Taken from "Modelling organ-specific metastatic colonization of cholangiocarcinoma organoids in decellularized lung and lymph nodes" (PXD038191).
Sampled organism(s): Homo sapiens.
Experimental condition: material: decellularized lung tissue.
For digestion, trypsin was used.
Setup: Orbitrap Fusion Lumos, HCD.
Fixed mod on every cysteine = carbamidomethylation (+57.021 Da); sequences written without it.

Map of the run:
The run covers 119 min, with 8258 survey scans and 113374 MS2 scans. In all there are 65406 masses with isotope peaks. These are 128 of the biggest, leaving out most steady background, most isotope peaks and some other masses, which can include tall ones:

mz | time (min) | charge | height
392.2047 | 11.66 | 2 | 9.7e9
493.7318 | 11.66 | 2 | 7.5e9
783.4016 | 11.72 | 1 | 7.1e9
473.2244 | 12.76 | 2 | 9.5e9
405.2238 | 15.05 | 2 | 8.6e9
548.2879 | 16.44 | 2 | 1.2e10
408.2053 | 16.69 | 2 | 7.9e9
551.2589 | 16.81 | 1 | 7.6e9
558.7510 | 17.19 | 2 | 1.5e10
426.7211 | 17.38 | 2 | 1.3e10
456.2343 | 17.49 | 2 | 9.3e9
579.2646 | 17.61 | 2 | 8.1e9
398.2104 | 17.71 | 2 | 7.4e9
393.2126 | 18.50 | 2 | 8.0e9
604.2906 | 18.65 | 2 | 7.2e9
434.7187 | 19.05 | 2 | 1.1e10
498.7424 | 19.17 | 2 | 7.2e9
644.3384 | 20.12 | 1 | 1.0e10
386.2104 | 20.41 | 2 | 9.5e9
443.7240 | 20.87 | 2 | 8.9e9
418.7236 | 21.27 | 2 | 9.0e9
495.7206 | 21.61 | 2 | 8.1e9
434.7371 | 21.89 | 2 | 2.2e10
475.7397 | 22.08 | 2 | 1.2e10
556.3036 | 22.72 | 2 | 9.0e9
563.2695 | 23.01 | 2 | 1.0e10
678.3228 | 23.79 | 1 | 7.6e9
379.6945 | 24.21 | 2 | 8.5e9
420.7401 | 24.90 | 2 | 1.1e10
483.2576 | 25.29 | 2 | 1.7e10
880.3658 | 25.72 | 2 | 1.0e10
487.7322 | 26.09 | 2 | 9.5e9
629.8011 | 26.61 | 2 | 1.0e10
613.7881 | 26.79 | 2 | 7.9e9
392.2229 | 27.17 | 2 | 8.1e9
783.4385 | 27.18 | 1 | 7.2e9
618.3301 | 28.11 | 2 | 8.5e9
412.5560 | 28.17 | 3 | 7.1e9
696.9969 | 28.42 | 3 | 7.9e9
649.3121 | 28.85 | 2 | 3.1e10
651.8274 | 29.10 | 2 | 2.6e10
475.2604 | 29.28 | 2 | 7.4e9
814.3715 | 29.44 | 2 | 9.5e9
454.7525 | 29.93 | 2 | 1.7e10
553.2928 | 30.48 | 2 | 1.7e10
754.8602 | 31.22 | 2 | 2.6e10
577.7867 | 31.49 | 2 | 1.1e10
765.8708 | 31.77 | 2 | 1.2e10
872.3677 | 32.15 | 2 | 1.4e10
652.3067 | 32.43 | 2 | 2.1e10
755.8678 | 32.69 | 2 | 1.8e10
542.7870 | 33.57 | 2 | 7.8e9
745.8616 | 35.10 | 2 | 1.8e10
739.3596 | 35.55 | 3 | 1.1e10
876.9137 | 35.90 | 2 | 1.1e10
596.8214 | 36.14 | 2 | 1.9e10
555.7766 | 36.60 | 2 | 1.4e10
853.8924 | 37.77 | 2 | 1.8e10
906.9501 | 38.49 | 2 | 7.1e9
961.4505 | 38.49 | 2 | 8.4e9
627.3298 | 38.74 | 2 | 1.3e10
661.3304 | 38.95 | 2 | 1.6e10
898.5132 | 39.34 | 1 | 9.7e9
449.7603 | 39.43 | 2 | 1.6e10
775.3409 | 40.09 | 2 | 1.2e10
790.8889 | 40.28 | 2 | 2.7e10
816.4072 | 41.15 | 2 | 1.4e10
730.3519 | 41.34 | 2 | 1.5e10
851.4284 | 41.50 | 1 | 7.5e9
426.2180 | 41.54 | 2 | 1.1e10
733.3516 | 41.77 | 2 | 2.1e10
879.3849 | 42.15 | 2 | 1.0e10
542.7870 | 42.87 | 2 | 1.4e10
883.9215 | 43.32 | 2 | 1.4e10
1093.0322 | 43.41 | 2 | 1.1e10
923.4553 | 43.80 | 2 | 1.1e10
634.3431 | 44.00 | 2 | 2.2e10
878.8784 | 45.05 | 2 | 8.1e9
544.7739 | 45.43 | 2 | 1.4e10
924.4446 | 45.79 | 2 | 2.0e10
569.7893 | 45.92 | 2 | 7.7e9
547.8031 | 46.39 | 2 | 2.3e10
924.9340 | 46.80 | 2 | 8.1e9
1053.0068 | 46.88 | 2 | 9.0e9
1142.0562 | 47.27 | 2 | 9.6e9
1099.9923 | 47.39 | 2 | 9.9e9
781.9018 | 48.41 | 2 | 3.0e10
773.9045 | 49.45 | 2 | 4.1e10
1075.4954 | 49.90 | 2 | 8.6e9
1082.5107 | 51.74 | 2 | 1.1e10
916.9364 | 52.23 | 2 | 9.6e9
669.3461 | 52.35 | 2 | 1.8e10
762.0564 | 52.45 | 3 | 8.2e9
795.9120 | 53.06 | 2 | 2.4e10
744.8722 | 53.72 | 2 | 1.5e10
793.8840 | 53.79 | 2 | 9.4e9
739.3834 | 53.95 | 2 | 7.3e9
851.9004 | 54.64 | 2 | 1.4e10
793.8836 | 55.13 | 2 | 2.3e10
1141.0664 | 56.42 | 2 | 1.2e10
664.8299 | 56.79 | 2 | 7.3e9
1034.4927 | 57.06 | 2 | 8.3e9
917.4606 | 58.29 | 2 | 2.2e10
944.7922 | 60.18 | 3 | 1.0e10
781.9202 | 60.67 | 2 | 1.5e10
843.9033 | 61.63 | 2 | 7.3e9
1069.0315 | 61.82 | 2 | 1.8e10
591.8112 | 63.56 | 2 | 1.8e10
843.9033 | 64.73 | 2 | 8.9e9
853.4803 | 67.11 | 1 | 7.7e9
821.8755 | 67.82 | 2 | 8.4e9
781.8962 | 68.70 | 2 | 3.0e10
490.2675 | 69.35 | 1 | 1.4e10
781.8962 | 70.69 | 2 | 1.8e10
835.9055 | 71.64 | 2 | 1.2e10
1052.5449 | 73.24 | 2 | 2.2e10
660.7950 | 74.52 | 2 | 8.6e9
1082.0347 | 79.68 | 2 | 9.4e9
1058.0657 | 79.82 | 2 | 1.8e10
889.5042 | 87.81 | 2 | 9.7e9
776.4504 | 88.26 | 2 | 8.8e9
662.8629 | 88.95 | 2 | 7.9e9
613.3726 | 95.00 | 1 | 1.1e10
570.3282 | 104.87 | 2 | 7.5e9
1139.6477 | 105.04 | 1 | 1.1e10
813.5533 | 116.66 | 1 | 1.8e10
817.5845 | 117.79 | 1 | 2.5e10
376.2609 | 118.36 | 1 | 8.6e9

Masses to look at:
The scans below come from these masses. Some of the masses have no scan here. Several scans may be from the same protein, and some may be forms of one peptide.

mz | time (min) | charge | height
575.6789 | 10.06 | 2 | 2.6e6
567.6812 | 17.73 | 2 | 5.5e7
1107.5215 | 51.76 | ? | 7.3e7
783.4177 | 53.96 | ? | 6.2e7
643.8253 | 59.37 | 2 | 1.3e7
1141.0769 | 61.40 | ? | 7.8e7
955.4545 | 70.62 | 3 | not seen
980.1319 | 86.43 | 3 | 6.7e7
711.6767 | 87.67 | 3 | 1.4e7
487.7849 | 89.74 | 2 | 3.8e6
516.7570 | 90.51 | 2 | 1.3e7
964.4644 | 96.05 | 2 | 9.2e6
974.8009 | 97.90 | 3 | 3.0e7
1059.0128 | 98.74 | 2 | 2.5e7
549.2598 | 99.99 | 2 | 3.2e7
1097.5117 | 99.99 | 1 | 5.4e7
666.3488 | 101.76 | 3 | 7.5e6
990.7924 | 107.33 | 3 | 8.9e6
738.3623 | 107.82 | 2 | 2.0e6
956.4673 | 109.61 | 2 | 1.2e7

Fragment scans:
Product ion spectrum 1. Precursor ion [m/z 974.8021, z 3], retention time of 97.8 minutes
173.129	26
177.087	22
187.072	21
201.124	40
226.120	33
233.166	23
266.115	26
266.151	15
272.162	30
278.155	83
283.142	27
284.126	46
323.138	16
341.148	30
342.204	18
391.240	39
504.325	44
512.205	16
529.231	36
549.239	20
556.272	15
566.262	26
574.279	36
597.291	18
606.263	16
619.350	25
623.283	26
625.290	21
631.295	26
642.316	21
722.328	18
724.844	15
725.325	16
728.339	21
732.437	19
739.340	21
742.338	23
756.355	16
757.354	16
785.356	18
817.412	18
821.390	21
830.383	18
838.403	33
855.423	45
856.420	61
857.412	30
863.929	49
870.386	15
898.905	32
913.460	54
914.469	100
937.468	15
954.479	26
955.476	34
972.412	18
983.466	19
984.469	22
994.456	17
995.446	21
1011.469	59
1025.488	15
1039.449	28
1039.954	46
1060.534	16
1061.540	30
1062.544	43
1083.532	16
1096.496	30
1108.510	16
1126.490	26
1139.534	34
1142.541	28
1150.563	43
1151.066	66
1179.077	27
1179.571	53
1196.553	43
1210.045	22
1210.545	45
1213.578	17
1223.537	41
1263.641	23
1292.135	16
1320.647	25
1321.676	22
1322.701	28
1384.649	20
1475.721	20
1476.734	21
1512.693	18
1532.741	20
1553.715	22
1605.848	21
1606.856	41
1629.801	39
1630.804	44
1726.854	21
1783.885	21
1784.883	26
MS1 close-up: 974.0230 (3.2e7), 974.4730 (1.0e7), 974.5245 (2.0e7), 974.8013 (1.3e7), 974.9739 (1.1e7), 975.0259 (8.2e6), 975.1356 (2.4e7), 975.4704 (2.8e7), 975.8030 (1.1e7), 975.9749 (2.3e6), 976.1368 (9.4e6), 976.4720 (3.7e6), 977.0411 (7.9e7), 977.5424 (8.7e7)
Hits:
- GPEGPQGPPGHQGPPGPDECEILDIIMK (prob. 99%)
Fragment assignments: 278.16 is y2, 391.24 is y3, 504.33 is y4, 619.35 is y5, 732.44 is y6, 1263.64 is y10, 1475.72 is y12, 1532.74 is y13, 1629.80 is y14, 1726.85 is y15, 863.93 is y15++, 1783.89 is y16, 1150.56 is y21++, 1179.08 is y22++, 1384.65 is y26++, 284.13 is b3, 341.15 is b4, 566.26 is b6, 623.28 is b7, 1011.47 is b11, 1139.53 is b12, 1196.55 is b13, 830.38 is b18++, 1039.45 is b21++, 1210.05 is b24++, 855.42 is y15-NH3++, 266.12 is b3-H2O, 323.14 is b4-H2O, 549.24 is b6-NH3, 283.14 is int(GPQ), 342.20 is int(ILD), 574.28 is int(PPGHQG), 1039.95 is b21++ isotope, 1151.07 is y21++ isotope, 1179.57 is y22++ isotope, 1210.55 is b24++ isotope, 1476.73 is y12 isotope, 1630.80 is y14 isotope, 1784.88 is y16 isotope

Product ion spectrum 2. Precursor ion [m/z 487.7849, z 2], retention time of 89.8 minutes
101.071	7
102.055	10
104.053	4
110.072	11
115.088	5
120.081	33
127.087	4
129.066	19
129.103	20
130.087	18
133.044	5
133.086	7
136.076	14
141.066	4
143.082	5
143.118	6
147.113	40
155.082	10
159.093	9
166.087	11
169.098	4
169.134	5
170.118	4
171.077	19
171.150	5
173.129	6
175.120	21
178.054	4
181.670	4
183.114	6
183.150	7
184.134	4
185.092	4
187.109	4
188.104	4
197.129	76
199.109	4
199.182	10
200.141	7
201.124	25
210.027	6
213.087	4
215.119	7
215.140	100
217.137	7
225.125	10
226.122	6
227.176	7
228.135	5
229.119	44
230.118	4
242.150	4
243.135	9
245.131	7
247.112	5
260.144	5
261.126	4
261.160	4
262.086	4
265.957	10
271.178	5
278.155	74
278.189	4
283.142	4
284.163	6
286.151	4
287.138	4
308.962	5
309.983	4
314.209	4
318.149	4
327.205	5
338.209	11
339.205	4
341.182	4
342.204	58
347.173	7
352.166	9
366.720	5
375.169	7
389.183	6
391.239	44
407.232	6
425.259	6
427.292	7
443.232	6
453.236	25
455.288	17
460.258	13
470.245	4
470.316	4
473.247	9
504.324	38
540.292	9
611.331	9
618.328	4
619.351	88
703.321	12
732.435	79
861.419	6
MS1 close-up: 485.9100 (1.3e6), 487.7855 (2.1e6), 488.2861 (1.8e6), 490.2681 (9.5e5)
Relative to scan 1, this peptide measures about 1947.83 Da lighter. Shared peaks include that scan's y2, y3, y4, y5 and y6.
Hits:
- EILDIIMK (prob. 99%)
Fragment assignments: 147.11 is y1, 278.16 is y2, 391.24 is y3, 504.32 is y4, 619.35 is y5, 732.44 is y6, 366.72 is y6++, 243.14 is b2, 129.10 is y1-H2O, 130.09 is y1-NH3, 260.14 is y2-H2O, 261.13 is y2-NH3, 225.13 is b2-H2O, 338.21 is b3-H2O, 453.24 is b4-H2O, 102.06 is a1, 215.14 is a2, 199.18 is int(IL-CO), 201.12 is int(LD-CO), 217.14 is int(IM-CO), 227.18 is int(IL), 229.12 is int(LD), 245.13 is int(IM), 342.20 is int(ILD), 455.29 is int(ILDI), 473.25 is int(DIIM), 104.05 is immonium M

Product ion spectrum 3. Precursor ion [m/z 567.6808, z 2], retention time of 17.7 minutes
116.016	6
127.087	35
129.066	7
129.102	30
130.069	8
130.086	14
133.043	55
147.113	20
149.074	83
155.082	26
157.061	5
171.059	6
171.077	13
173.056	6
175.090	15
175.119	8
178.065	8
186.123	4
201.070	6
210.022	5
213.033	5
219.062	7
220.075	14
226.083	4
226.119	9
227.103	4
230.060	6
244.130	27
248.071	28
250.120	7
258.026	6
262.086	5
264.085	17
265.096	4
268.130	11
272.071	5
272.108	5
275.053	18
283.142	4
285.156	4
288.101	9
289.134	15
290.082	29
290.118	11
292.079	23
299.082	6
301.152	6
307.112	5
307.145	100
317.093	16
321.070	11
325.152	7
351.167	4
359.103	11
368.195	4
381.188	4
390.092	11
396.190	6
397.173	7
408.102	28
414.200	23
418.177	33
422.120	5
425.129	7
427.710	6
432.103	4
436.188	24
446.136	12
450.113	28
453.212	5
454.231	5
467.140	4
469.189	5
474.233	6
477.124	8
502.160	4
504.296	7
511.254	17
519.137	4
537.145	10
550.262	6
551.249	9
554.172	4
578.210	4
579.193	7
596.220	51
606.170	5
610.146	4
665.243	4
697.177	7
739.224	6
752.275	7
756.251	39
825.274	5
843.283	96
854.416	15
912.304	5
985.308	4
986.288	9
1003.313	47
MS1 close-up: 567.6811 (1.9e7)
Hits:
- MCSCCECK (prob. 99%)
Fragment assignments: 147.11 is y1, 307.15 is y2, 436.19 is y3, 596.22 is y4, 756.25 is y5, 843.28 is y6, 1003.31 is y7, 502.16 is y7++, 292.08 is b2, 129.10 is y1-H2O, 130.09 is y1-NH3, 289.13 is y2-H2O, 290.12 is y2-NH3, 418.18 is y3-H2O, 578.21 is y4-H2O, 579.19 is y4-NH3, 739.22 is y5-NH3, 825.27 is y6-H2O, 985.31 is y7-H2O, 986.29 is y7-NH3, 264.09 is a2, 390.09 is int(CSC-H2O), 408.10 is int(CSC), 432.10 is int(CCE-H2O), 450.11 is int(CCE), 537.15 is int(SCCE), 610.15 is int(CCEC), 133.04 is immonium C(cam)

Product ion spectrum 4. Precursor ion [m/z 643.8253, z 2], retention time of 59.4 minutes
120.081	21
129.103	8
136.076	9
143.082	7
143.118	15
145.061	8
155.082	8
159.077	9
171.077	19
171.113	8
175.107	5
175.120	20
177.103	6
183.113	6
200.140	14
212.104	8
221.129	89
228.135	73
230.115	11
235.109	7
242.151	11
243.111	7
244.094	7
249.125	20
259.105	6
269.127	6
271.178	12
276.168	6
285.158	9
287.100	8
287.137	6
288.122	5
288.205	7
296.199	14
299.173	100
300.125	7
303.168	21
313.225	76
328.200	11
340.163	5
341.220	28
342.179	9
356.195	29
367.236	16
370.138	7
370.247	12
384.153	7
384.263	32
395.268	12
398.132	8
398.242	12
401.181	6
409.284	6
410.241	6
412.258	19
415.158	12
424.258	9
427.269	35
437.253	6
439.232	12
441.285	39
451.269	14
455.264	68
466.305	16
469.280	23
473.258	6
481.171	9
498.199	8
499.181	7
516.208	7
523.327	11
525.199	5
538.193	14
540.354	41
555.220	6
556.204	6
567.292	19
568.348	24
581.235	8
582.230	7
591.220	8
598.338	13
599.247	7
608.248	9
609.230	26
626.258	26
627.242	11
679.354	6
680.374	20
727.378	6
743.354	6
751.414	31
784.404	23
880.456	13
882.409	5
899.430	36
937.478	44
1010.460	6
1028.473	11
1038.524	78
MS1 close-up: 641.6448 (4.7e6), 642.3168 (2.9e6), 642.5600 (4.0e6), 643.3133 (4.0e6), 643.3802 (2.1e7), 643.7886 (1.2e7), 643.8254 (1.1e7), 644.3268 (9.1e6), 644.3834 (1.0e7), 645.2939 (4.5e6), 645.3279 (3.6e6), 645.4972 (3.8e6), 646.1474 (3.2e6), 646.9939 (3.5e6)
Hits:
- TFTGEALQYTR (prob. 99%)
Fragment assignments: 175.12 is y1, 276.17 is y2, 439.23 is y3, 567.29 is y4, 680.37 is y5, 751.41 is y6, 880.46 is y7, 937.48 is y8, 1038.52 is y9, 249.13 is b2, 221.13 is a2, 288.12 is int(TGE), 120.08 is immonium F, 136.08 is immonium Y

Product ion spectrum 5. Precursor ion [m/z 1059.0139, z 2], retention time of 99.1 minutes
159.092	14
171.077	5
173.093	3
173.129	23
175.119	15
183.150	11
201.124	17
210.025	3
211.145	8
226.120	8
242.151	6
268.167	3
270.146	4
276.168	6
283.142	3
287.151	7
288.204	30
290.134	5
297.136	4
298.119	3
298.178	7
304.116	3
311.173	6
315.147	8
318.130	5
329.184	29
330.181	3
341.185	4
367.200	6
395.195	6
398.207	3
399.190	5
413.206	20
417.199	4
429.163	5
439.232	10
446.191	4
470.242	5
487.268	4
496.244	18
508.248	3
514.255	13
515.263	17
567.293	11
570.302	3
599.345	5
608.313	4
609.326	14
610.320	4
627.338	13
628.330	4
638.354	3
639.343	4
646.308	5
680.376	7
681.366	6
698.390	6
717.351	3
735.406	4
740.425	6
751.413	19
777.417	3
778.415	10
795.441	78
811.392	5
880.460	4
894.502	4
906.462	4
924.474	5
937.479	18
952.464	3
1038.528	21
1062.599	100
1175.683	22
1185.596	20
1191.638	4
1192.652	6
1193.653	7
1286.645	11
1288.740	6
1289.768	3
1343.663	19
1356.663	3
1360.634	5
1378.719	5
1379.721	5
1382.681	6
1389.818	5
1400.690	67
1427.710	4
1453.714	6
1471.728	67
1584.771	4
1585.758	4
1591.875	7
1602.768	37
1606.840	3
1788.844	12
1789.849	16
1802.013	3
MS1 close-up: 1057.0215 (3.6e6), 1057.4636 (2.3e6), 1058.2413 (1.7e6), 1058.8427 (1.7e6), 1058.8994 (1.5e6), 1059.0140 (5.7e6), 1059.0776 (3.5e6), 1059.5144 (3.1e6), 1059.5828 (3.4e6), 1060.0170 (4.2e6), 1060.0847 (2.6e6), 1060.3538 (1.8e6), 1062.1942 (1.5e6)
Compared with scan 4, this peptide measures about 830.38 Da heavier. Shared peaks include scan 4's y2, y3, y4, y5, y6, y7, y8 and y9.
Hits:
- SLQWMAGGTFTGEALQYTR (prob. 99%)
Fragment assignments: 175.12 is y1, 276.17 is y2, 439.23 is y3, 567.29 is y4, 680.38 is y5, 751.41 is y6, 880.46 is y7, 937.48 is y8, 1038.53 is y9, 1185.60 is y10, 1286.65 is y11, 1343.66 is y12, 1400.69 is y13, 1471.73 is y14, 1602.77 is y15, 1788.84 is y16, 201.12 is b2, 329.18 is b3, 515.26 is b4, 646.31 is b5, 1382.68 is y13-H2O, 1453.71 is y14-H2O, 1584.77 is y15-H2O, 311.17 is b3-H2O, 173.13 is a2, 487.27 is a4, 242.15 is int(LQ), 287.15 is int(QW-CO), 290.13 is int(WM-CO), 315.15 is int(QW), 318.13 is int(WM), 446.19 is int(QWM), 159.09 is immonium W, 1789.85 is y16 isotope

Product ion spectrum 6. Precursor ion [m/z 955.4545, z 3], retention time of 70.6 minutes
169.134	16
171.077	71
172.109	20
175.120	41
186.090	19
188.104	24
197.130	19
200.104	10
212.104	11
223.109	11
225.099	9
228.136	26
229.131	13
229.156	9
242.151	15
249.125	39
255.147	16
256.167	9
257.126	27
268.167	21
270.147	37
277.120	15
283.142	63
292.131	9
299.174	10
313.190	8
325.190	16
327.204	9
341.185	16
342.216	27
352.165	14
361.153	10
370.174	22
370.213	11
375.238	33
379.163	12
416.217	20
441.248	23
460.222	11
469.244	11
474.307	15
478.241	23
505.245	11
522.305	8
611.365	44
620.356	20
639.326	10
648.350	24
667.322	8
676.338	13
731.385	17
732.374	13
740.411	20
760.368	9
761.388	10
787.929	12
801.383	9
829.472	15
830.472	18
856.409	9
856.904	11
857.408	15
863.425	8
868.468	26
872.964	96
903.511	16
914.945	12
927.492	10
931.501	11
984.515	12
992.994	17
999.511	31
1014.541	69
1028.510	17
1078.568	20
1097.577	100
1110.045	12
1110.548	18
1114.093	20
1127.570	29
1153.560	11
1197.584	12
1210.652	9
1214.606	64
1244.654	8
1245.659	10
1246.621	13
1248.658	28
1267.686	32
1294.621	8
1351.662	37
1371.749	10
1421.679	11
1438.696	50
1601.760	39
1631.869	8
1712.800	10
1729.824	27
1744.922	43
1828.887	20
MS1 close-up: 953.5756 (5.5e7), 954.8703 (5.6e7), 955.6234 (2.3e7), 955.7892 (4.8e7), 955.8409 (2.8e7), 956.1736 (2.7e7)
Hits:
- FEPGQSYAGVVQYSHSQMQEHVSLR (prob. 99%)
Fragment assignments: 175.12 is y1, 375.24 is y3, 474.31 is y4, 611.37 is y5, 740.41 is y6, 868.47 is y7, 999.51 is y8, 1127.57 is y9, 1214.61 is y10, 1351.66 is y11, 676.34 is y11++, 1438.70 is y12, 1601.76 is y13, 801.38 is y13++, 1729.82 is y14, 1828.89 is y15, 914.95 is y15++, 992.99 is y17++, 1028.51 is y18++, 1110.05 is y19++, 1153.56 is y20++, 1294.62 is y23++, 863.43 is y23+++, 277.12 is b2, 1110.55 is y9-NH3, 1197.58 is y10-NH3, 1421.68 is y12-NH3, 1712.80 is y14-NH3, 856.41 is y14-H2O++, 856.90 is y14-NH3++, 249.13 is a2, 228.14 is int(AGV), 256.17 is int(GVV), 283.14 is int(PGQ), 292.13 is int(YAG), 327.20 is int(VVQ), 361.15 is int(QSY-H2O), 370.17 is int(PGQS), 379.16 is int(QSY), 857.41 is y14-NH3++ isotope

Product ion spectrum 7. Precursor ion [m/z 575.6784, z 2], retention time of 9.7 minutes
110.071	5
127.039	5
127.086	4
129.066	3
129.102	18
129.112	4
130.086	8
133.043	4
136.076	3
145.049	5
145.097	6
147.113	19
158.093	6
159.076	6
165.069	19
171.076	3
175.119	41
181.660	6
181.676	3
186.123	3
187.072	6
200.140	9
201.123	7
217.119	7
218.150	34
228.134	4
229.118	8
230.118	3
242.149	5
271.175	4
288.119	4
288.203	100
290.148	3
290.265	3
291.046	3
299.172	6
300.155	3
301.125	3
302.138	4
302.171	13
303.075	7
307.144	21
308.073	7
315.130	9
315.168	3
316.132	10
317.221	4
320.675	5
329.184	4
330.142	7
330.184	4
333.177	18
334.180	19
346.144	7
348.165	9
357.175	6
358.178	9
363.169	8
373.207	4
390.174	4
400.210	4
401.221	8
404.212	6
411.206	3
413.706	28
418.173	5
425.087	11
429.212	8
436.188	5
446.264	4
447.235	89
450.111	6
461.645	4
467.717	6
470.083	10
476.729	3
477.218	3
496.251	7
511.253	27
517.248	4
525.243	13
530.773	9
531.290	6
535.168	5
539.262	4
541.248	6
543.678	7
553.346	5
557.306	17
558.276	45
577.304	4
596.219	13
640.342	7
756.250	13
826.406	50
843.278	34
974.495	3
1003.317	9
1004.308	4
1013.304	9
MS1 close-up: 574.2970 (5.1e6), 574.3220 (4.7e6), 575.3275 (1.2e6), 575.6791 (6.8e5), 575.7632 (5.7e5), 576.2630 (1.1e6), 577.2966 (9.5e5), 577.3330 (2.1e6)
Relative to scan 3, this peptide measures about 16.00 Da heavier. Shared peaks include that scan's y1, y2, y3, y4, y5, y6 and y7. Shifted by that mass: that scan's b2 to 308.07.
Hits:
- M[Oxidation]CSCCECK (prob. 90%)
Fragment assignments: 147.11 is y1, 307.14 is y2, 436.19 is y3, 596.22 is y4, 756.25 is y5, 843.28 is y6, 1003.32 is y7, 308.07 is b2, 129.10 is y1-H2O, 130.09 is y1-NH3, 418.17 is y3-H2O, 543.68 is prec-CH4SO++, 133.04 is immonium C(cam)

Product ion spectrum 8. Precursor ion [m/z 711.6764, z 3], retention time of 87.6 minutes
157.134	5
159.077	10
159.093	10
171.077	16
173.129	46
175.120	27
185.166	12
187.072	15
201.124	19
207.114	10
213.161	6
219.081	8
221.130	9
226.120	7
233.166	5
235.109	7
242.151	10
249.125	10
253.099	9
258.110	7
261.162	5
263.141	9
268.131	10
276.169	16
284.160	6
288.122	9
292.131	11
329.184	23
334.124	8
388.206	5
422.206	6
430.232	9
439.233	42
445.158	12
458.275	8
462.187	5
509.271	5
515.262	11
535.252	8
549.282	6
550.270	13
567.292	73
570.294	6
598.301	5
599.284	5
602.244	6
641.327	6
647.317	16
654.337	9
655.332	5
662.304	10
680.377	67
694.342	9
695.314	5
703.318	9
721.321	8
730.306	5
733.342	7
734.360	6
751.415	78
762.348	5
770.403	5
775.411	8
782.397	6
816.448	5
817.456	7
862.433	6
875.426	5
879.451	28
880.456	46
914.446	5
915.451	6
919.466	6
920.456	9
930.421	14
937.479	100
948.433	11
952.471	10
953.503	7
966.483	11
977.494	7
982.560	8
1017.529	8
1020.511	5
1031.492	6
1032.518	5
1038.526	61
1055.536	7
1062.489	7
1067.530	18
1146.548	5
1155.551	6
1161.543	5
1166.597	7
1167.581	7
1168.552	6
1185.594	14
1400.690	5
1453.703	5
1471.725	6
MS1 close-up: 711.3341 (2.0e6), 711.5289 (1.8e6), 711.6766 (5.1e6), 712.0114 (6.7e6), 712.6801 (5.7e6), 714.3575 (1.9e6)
Compared with scan 5, this peptide measures about 15.99 Da heavier. The peaks in common include that scan's y5, y6, y7, y8, y9, y10, y13 and y14. Moved by the same mass: that scan's b5 to 662.30.
Hits:
- SLQWM[Oxidation]AGGTFTGEALQYTR (prob. 99%)
Fragment assignments: 175.12 is y1, 276.17 is y2, 439.23 is y3, 567.29 is y4, 680.38 is y5, 751.42 is y6, 880.46 is y7, 937.48 is y8, 1038.53 is y9, 1185.59 is y10, 1400.69 is y13, 1471.73 is y14, 201.12 is b2, 329.18 is b3, 515.26 is b4, 662.30 is b5, 733.34 is b6, 948.43 is b9, 422.21 is y3-NH3, 549.28 is y4-H2O, 550.27 is y4-NH3, 919.47 is y8-H2O, 920.46 is y8-NH3, 1020.51 is y9-H2O, 1167.58 is y10-H2O, 1453.70 is y14-H2O, 598.30 is b5-CH4SO, 930.42 is b9-H2O, 173.13 is a2, 159.08 is int(GT), 187.07 is int(GE), 219.08 is int(M[Oxidation]A), 221.13 is int(TF-CO), 242.15 is int(LQ), 249.13 is int(TF), 258.11 is int(GEA), 288.12 is int(TGE), 292.13 is int(QY), 334.12 is int(WM[Oxidation]), 462.19 is int(QWM[Oxidation]), 159.09 is immonium W

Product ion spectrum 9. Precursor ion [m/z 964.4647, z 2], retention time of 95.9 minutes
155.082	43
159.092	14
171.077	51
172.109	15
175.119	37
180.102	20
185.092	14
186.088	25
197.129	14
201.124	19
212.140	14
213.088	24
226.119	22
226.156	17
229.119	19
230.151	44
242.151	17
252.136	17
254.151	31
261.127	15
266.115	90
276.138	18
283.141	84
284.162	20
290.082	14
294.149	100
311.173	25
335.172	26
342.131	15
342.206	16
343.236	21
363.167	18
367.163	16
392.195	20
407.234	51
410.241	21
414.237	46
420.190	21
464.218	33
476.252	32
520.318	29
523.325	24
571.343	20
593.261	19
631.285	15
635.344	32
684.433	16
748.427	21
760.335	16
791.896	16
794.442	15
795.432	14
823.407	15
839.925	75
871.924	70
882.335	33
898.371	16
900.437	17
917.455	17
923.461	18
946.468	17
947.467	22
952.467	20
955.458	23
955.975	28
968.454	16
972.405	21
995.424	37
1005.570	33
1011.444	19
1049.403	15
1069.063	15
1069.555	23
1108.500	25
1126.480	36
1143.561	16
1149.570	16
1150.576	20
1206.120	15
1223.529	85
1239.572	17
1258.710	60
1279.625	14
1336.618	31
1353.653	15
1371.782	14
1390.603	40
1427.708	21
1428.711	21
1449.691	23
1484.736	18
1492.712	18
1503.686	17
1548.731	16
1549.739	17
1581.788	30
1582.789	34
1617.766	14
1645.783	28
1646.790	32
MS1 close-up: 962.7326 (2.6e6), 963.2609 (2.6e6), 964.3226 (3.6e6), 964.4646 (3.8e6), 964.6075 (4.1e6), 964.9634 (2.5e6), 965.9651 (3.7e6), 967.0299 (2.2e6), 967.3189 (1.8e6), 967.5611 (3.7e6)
Hits:
- QGPPGPDECEILDIIM[Oxidation]K (prob. 99%)
Fragment assignments: 294.15 is y2, 407.23 is y3, 520.32 is y4, 635.34 is y5, 748.43 is y6, 1150.58 is y9, 1279.63 is y10, 1548.73 is y13, 1645.78 is y14, 823.41 is y14++, 871.92 is y15++, 900.44 is y16++, 186.09 is b2, 283.14 is b3, 230.15 is y2-CH4SO, 276.14 is y2-H2O, 343.24 is y3-CH4SO, 571.34 is y5-CH4SO, 684.43 is y6-CH4SO, 1427.71 is y12-CH4SO, 1484.74 is y13-CH4SO, 1581.79 is y14-CH4SO, 839.93 is y15-CH4SO++, 266.12 is b3-NH3, 363.17 is b4-NH3, 420.19 is b5-NH3, 631.29 is b7-H2O, 760.34 is b8-H2O, 1049.40 is b10-H2O, 1390.60 is b13-H2O, 1503.69 is b14-H2O, 1617.77 is b15-NH3, 955.46 is prec-H2O++, 252.14 is int(GPP), 342.13 is int(PDE), 342.21 is int(ILD), 367.16 is int(PGPD), 464.22 is int(PPGPD), 593.26 is int(PPGPDE), 1428.71 is y12-CH4SO isotope, 1549.74 is y13 isotope, 1582.79 is y14-CH4SO isotope, 1646.79 is y14 isotope

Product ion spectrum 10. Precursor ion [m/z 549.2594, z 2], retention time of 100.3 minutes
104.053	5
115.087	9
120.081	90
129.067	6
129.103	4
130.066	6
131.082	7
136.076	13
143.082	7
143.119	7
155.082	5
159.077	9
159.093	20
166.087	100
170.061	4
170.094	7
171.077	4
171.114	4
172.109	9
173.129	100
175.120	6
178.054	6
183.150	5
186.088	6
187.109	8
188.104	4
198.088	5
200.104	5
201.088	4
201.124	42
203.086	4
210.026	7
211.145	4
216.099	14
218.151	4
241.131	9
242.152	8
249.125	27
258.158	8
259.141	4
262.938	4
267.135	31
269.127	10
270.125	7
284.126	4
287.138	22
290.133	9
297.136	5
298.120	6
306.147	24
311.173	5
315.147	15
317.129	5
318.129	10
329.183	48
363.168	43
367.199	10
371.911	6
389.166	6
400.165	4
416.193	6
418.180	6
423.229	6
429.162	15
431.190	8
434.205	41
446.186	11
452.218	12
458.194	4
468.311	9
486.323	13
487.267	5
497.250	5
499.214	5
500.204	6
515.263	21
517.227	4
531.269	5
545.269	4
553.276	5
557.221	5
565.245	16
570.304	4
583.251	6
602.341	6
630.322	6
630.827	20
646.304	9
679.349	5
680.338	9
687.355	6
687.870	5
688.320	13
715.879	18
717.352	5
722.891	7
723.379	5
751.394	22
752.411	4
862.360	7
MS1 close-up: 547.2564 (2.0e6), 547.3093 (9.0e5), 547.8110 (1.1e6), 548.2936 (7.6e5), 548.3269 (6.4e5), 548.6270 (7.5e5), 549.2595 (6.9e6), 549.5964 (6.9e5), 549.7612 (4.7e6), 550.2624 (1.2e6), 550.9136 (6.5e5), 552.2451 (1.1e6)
Against scan 5, the neutral mass is about 1019.51 Da lighter. Recurring here: that scan's b2, b3, b4 and b5. Moved by the same mass: that scan's y10 to 166.09 (y1 here), y11 to 267.14 (y2 here), y14 to 452.22 (y5 here), y15 to 583.25 (y6 here).
Hits:
- SLQWMAGGTF (prob. 99%)
Fragment assignments: 166.09 is y1, 267.14 is y2, 452.22 is y5, 583.25 is y6, 201.12 is b2, 329.18 is b3, 515.26 is b4, 646.30 is b5, 717.35 is b6, 249.13 is y2-H2O, 306.15 is y3-H2O, 363.17 is y4-H2O, 434.21 is y5-H2O, 565.25 is y6-H2O, 311.17 is b3-H2O, 497.25 is b4-H2O, 173.13 is a2, 487.27 is a4, 129.07 is int(AG), 131.08 is int(GT-CO), 159.08 is int(GT), 186.09 is int(AGG), 198.09 is int(GGT-H2O), 203.09 is int(MA), 216.10 is int(GGT), 242.15 is int(LQ), 287.14 is int(AGGT), 290.13 is int(WM-CO), 315.15 is int(QW), 317.13 is int(MAGG), 318.13 is int(WM), 389.17 is int(WMA), 446.19 is int(QWM), 517.23 is int(QWMA), 104.05 is immonium M, 120.08 is immonium F, 159.09 is immonium W

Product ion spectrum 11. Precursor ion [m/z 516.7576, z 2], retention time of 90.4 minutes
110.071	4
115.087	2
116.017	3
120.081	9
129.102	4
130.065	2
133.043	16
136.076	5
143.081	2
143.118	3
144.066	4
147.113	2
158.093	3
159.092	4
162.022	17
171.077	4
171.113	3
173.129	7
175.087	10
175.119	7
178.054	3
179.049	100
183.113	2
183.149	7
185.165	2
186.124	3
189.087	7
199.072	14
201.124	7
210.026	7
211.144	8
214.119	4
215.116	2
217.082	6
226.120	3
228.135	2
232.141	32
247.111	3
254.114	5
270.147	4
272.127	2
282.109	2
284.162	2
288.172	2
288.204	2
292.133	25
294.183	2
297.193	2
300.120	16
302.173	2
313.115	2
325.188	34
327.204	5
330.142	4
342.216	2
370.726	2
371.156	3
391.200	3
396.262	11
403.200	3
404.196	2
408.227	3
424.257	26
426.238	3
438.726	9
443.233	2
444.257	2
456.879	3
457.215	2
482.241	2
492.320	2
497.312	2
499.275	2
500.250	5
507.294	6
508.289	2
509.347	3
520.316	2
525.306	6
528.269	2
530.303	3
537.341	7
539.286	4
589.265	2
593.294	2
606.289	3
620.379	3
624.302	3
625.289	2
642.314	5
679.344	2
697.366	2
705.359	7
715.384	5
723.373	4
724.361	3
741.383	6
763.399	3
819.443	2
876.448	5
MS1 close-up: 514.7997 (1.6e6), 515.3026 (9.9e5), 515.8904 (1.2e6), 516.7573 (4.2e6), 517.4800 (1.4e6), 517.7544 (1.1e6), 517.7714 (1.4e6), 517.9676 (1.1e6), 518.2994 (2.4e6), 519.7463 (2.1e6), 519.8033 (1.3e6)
Hits:
- DTTPLNVLC (prob. 99%)
Fragment assignments: 179.05 is y1, 292.13 is y2, 391.20 is y3, 715.38 is y6, 217.08 is b2, 528.27 is b5, 642.31 is b6, 741.38 is b7, 199.07 is b2-H2O, 300.12 is b3-H2O, 624.30 is b6-H2O, 625.29 is b6-NH3, 723.37 is b7-H2O, 724.36 is b7-NH3, 189.09 is a2, 325.19 is int(PLN), 327.20 is int(LNV), 424.26 is int(PLNV), 426.24 is int(TPLN), 537.34 is int(PLNVL), 133.04 is immonium C(cam)

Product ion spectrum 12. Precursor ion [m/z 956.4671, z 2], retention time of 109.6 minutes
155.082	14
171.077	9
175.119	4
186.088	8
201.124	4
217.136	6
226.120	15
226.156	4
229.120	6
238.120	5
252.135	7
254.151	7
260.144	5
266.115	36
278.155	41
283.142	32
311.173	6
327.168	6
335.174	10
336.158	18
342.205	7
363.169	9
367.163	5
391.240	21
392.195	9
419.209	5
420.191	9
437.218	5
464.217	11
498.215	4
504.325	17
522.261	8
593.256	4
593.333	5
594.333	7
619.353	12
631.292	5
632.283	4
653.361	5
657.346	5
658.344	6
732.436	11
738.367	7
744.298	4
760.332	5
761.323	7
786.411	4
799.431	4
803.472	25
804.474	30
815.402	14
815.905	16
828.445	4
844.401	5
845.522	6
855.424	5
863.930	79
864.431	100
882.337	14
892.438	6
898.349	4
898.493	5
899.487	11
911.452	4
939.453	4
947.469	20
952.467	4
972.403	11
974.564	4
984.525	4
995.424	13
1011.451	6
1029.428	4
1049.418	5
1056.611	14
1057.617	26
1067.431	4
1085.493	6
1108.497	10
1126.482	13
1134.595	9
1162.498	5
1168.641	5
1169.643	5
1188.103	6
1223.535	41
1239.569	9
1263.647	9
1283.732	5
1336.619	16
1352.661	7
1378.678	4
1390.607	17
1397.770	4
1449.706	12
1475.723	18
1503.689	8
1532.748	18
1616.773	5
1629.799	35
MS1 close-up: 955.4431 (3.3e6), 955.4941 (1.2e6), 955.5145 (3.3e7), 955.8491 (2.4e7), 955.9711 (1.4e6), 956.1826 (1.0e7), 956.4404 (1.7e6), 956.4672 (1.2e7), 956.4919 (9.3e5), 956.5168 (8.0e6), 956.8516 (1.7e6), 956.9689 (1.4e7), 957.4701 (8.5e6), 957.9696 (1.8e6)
Compared with scan 9, this peptide measures about 16.00 Da lighter. The peaks in common include scan 9's b2 and b3. Moved by the same mass: scan 9's y2 to 278.16, y3 to 391.24, y4 to 504.33, y5 to 619.35, y6 to 732.44.
Hits:
- QGPPGPDECEILDIIMK (prob. 99%)
Fragment assignments: 278.16 is y2, 391.24 is y3, 504.33 is y4, 619.35 is y5, 732.44 is y6, 845.52 is y7, 974.56 is y8, 1134.60 is y9, 1263.65 is y10, 1378.68 is y11, 1475.72 is y12, 738.37 is y12++, 1532.75 is y13, 1629.80 is y14, 815.40 is y14++, 863.93 is y15++, 892.44 is y16++, 186.09 is b2, 283.14 is b3, 437.22 is b5, 1067.43 is b10, 260.14 is y2-H2O, 855.42 is y15-NH3++, 266.12 is b3-NH3, 363.17 is b4-NH3, 419.21 is b5-H2O, 420.19 is b5-NH3, 631.29 is b7-H2O, 760.33 is b8-H2O, 761.32 is b8-NH3, 1049.42 is b10-H2O, 1162.50 is b11-H2O, 1390.61 is b13-H2O, 1503.69 is b14-H2O, 1616.77 is b15-H2O, 947.47 is prec-H2O++, 155.08 is int(GP), 201.12 is int(LD-CO), 229.12 is int(LD), 252.14 is int(GPP), 342.21 is int(ILD), 367.16 is int(PGPD), 464.22 is int(PPGPD), 593.26 is int(PPGPDE), 744.30 is int(PDECEI), 815.91 is y14++ isotope, 864.43 is y15++ isotope

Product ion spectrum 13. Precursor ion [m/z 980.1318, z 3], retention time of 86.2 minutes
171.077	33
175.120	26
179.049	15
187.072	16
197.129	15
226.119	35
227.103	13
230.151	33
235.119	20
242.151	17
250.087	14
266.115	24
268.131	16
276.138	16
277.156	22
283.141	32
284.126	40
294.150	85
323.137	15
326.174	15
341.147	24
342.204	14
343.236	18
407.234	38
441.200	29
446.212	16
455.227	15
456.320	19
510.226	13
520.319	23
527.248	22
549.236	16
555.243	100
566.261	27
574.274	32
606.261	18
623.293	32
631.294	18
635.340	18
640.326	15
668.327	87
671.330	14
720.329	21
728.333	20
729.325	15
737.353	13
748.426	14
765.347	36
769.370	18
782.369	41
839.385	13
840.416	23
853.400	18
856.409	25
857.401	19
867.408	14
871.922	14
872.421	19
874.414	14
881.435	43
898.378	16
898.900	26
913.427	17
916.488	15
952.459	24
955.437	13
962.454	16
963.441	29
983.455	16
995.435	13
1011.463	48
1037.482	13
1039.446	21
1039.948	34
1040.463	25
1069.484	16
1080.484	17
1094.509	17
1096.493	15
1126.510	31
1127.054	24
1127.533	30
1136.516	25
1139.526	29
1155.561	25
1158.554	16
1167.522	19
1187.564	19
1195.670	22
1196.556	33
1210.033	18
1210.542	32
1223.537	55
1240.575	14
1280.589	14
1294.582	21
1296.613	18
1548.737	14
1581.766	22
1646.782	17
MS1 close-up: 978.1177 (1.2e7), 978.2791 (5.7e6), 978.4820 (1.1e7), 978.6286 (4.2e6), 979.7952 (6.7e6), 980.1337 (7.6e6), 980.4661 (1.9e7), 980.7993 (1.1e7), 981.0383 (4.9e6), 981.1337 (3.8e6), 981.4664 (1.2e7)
Compared with scan 1, this peptide measures about 15.99 Da heavier. The peaks in common include that scan's b3, b4, b6, b11, b12, b13, b21++ and b24++. Shifted by that mass: that scan's y2 to 294.15, y3 to 407.23, y4 to 520.32, y5 to 635.34, y6 to 748.43.
Hits:
- GPEGPQGPPGHQGPPGPDECEILDIIM[Oxidation]K (prob. 99%)
Fragment assignments: 294.15 is y2, 407.23 is y3, 520.32 is y4, 635.34 is y5, 748.43 is y6, 640.33 is y10++, 1548.74 is y13, 871.92 is y15++, 1158.55 is y21++, 284.13 is b3, 341.15 is b4, 566.26 is b6, 720.33 is b8, 874.41 is b10, 1011.46 is b11, 1139.53 is b12, 1196.56 is b13, 1039.45 is b21++, 1210.03 is b24++, 230.15 is y2-CH4SO, 276.14 is y2-H2O, 343.24 is y3-CH4SO, 456.32 is y4-CH4SO, 737.35 is y12-H2O++, 955.44 is y17-H2O++, 266.12 is b3-H2O, 323.14 is b4-H2O, 549.24 is b6-NH3, 606.26 is b7-NH3, 856.41 is b10-H2O, 283.14 is int(GPQ), 342.20 is int(ILD), 574.27 is int(PPGHQG), 872.42 is y15++ isotope, 1039.95 is b21++ isotope, 1210.54 is b24++ isotope
Likely co-fragmented peptide: LYIFQASPADAGQYVCR, charge 2, m/z 979.98; its peaks: 175.12 is y1, 277.16 is b2, 782.37 is y6, 853.40 is y7, 1136.52 is y10, 1294.58 is y12

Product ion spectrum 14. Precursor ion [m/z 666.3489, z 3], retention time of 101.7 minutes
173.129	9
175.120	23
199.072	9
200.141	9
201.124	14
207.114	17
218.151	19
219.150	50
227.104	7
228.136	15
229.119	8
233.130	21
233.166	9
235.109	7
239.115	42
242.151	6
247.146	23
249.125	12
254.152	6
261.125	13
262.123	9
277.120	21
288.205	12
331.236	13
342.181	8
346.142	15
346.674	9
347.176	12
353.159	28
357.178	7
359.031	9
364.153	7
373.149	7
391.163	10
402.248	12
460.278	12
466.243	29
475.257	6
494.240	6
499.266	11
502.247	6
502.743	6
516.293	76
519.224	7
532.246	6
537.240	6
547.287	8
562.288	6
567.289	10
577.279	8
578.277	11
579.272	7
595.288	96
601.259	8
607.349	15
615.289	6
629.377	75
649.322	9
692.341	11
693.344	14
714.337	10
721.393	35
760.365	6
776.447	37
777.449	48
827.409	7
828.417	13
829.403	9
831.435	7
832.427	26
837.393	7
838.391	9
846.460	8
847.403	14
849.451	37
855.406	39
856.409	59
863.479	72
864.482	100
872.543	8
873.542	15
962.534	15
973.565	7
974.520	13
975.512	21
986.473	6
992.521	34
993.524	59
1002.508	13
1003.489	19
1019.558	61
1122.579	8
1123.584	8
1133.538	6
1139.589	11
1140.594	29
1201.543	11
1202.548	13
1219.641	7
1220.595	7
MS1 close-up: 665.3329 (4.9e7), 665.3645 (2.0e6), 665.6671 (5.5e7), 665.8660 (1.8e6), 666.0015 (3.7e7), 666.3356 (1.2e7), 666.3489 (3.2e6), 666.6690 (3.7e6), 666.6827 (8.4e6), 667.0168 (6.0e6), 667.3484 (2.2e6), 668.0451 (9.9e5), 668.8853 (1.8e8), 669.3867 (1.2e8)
Hits:
- FVLDSSESIGLQNFEIAK (prob. 99%)
Fragment assignments: 218.15 is y2, 331.24 is y3, 460.28 is y4, 607.35 is y5, 721.39 is y6, 849.45 is y7, 962.53 is y8, 1019.56 is y9, 247.15 is b2, 475.26 is b4, 562.29 is b5, 649.32 is b6, 200.14 is y2-H2O, 201.12 is y2-NH3, 831.44 is y7-H2O, 832.43 is y7-NH3, 219.15 is a2

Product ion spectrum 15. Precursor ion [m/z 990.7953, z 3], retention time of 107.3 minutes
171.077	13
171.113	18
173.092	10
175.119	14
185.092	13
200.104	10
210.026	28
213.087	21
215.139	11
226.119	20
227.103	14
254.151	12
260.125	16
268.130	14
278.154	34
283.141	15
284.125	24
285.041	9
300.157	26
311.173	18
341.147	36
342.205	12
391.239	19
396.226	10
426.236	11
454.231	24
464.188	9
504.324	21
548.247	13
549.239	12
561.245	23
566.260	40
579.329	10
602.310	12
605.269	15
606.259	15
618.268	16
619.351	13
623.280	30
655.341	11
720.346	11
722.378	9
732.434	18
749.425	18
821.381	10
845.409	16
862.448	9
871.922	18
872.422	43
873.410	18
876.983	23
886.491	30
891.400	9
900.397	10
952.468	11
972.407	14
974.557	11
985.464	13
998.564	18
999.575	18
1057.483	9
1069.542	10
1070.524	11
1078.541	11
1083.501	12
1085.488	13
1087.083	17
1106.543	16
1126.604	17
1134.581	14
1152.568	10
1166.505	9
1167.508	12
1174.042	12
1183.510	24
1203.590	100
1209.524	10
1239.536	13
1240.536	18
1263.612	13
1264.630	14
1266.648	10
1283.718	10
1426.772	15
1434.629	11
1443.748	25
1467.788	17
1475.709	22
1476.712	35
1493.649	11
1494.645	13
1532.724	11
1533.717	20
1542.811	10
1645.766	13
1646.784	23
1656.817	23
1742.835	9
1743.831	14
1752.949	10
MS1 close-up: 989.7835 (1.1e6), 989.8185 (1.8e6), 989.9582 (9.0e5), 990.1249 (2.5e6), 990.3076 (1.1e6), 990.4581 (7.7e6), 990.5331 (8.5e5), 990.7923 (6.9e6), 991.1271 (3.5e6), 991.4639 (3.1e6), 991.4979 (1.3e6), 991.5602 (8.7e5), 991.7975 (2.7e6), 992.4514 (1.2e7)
Compared with scan 13, the neutral mass is about 31.99 Da heavier. Shared peaks include that scan's b3, b4, b6 and y15++.
Hits:
- GPEGPQGP[Oxidation]P[Oxidation]GHQGPP[Oxidation]GPDECEILDIIMK (prob. 65%)
- anything else (prob. 35%)
Fragment assignments: 278.15 is y2, 391.24 is y3, 504.32 is y4, 619.35 is y5, 732.43 is y6, 974.56 is y8, 1134.58 is y9, 1475.71 is y12, 1532.72 is y13, 1645.77 is y14, 1742.84 is y15, 871.92 is y15++, 284.13 is b3, 341.15 is b4, 566.26 is b6, 623.28 is b7, 548.25 is b6-H2O, 549.24 is b6-NH3, 605.27 is b7-H2O, 606.26 is b7-NH3, 1167.51 is b23-H2O++, 268.13 is int(GPP[Oxidation]), 283.14 is int(GPQ), 342.21 is int(ILD), 1476.71 is y12 isotope, 1743.83 is y15 isotope

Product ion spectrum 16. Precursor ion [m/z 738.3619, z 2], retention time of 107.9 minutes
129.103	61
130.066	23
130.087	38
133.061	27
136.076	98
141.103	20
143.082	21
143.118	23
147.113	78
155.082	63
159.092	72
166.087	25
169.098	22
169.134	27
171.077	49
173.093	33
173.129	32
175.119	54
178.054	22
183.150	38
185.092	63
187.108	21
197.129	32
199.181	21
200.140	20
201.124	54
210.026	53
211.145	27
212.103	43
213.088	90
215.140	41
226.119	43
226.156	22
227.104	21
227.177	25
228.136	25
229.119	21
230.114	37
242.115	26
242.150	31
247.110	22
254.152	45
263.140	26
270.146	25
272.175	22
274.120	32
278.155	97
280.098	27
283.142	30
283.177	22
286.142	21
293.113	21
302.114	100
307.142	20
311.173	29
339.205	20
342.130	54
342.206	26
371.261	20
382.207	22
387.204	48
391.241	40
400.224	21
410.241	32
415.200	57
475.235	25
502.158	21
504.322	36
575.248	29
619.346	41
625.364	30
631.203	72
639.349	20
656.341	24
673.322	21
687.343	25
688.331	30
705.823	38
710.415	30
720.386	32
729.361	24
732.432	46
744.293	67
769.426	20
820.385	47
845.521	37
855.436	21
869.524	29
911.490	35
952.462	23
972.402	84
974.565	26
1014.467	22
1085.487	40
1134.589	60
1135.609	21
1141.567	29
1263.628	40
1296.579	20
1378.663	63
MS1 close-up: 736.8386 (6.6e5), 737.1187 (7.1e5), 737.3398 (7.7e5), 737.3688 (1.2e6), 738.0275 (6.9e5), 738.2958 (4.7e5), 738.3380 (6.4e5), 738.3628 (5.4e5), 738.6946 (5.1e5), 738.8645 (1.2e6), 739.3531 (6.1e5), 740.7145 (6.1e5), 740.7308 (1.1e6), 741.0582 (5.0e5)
Relative to scan 12, the neutral mass is about 436.21 Da lighter. The peaks in common include scan 12's y4, y5, y6, y7, y8, y9, y10 and y11.
Hits:
- PDECEILDIIMK (prob. 99%)
Fragment assignments: 147.11 is y1, 278.16 is y2, 391.24 is y3, 504.32 is y4, 619.35 is y5, 732.43 is y6, 845.52 is y7, 974.57 is y8, 1134.59 is y9, 1263.63 is y10, 1378.66 is y11, 213.09 is b2, 342.13 is b3, 502.16 is b4, 631.20 is b5, 744.29 is b6, 972.40 is b8, 1085.49 is b9, 129.10 is y1-H2O, 130.09 is y1-NH3, 185.09 is a2, 729.36 is prec-H2O++, 342.21 is int(ILD)

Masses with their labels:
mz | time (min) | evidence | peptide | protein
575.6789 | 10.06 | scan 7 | M[Oxidation]CSCCECK | COL6A1
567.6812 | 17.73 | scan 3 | MCSCCECK | COL6A1
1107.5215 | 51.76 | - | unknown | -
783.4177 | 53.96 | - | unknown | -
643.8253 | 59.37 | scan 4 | TFTGEALQYTR | COL6A1
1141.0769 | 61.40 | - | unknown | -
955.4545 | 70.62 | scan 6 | FEPGQSYAGVVQYSHSQMQEHVSLR | COL6A1
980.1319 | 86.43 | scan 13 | GPEGPQGPPGHQGPPGPDECEILDIIM[Oxidation]K | COL6A1
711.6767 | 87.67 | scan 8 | SLQWM[Oxidation]AGGTFTGEALQYTR | COL6A1
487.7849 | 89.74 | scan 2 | EILDIIMK | COL6A1
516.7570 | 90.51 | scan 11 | DTTPLNVLC | COL6A1
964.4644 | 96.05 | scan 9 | QGPPGPDECEILDIIM[Oxidation]K | COL6A1
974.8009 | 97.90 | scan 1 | GPEGPQGPPGHQGPPGPDECEILDIIMK | COL6A1
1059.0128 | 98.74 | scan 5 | SLQWMAGGTFTGEALQYTR | COL6A1
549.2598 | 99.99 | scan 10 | SLQWMAGGTF | COL6A1
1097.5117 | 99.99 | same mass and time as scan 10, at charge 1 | SLQWMAGGTF | COL6A1
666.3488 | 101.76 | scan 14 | FVLDSSESIGLQNFEIAK | COL6A1
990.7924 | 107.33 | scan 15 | GPEGPQGP[Oxidation]P[Oxidation]GHQGPP[Oxidation]GPDECEILDIIMK (uncertain) | COL6A1, if the peptide is right
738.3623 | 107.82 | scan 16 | PDECEILDIIMK | COL6A1
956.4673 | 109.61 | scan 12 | QGPPGPDECEILDIIMK | COL6A1

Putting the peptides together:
- Scans 1, 2, 3, 4, 5, 6, 7, 8, 9, 10, 11, 12, 13, 14 and 16: 11 peptides of Collagen alpha-1(VI) chain (COL6A1, P12109). These scans cover residues 575-610, 618-635, 653-677, 693-711 and 737-745 of its 1028 residues. Scan 15 may belong here too.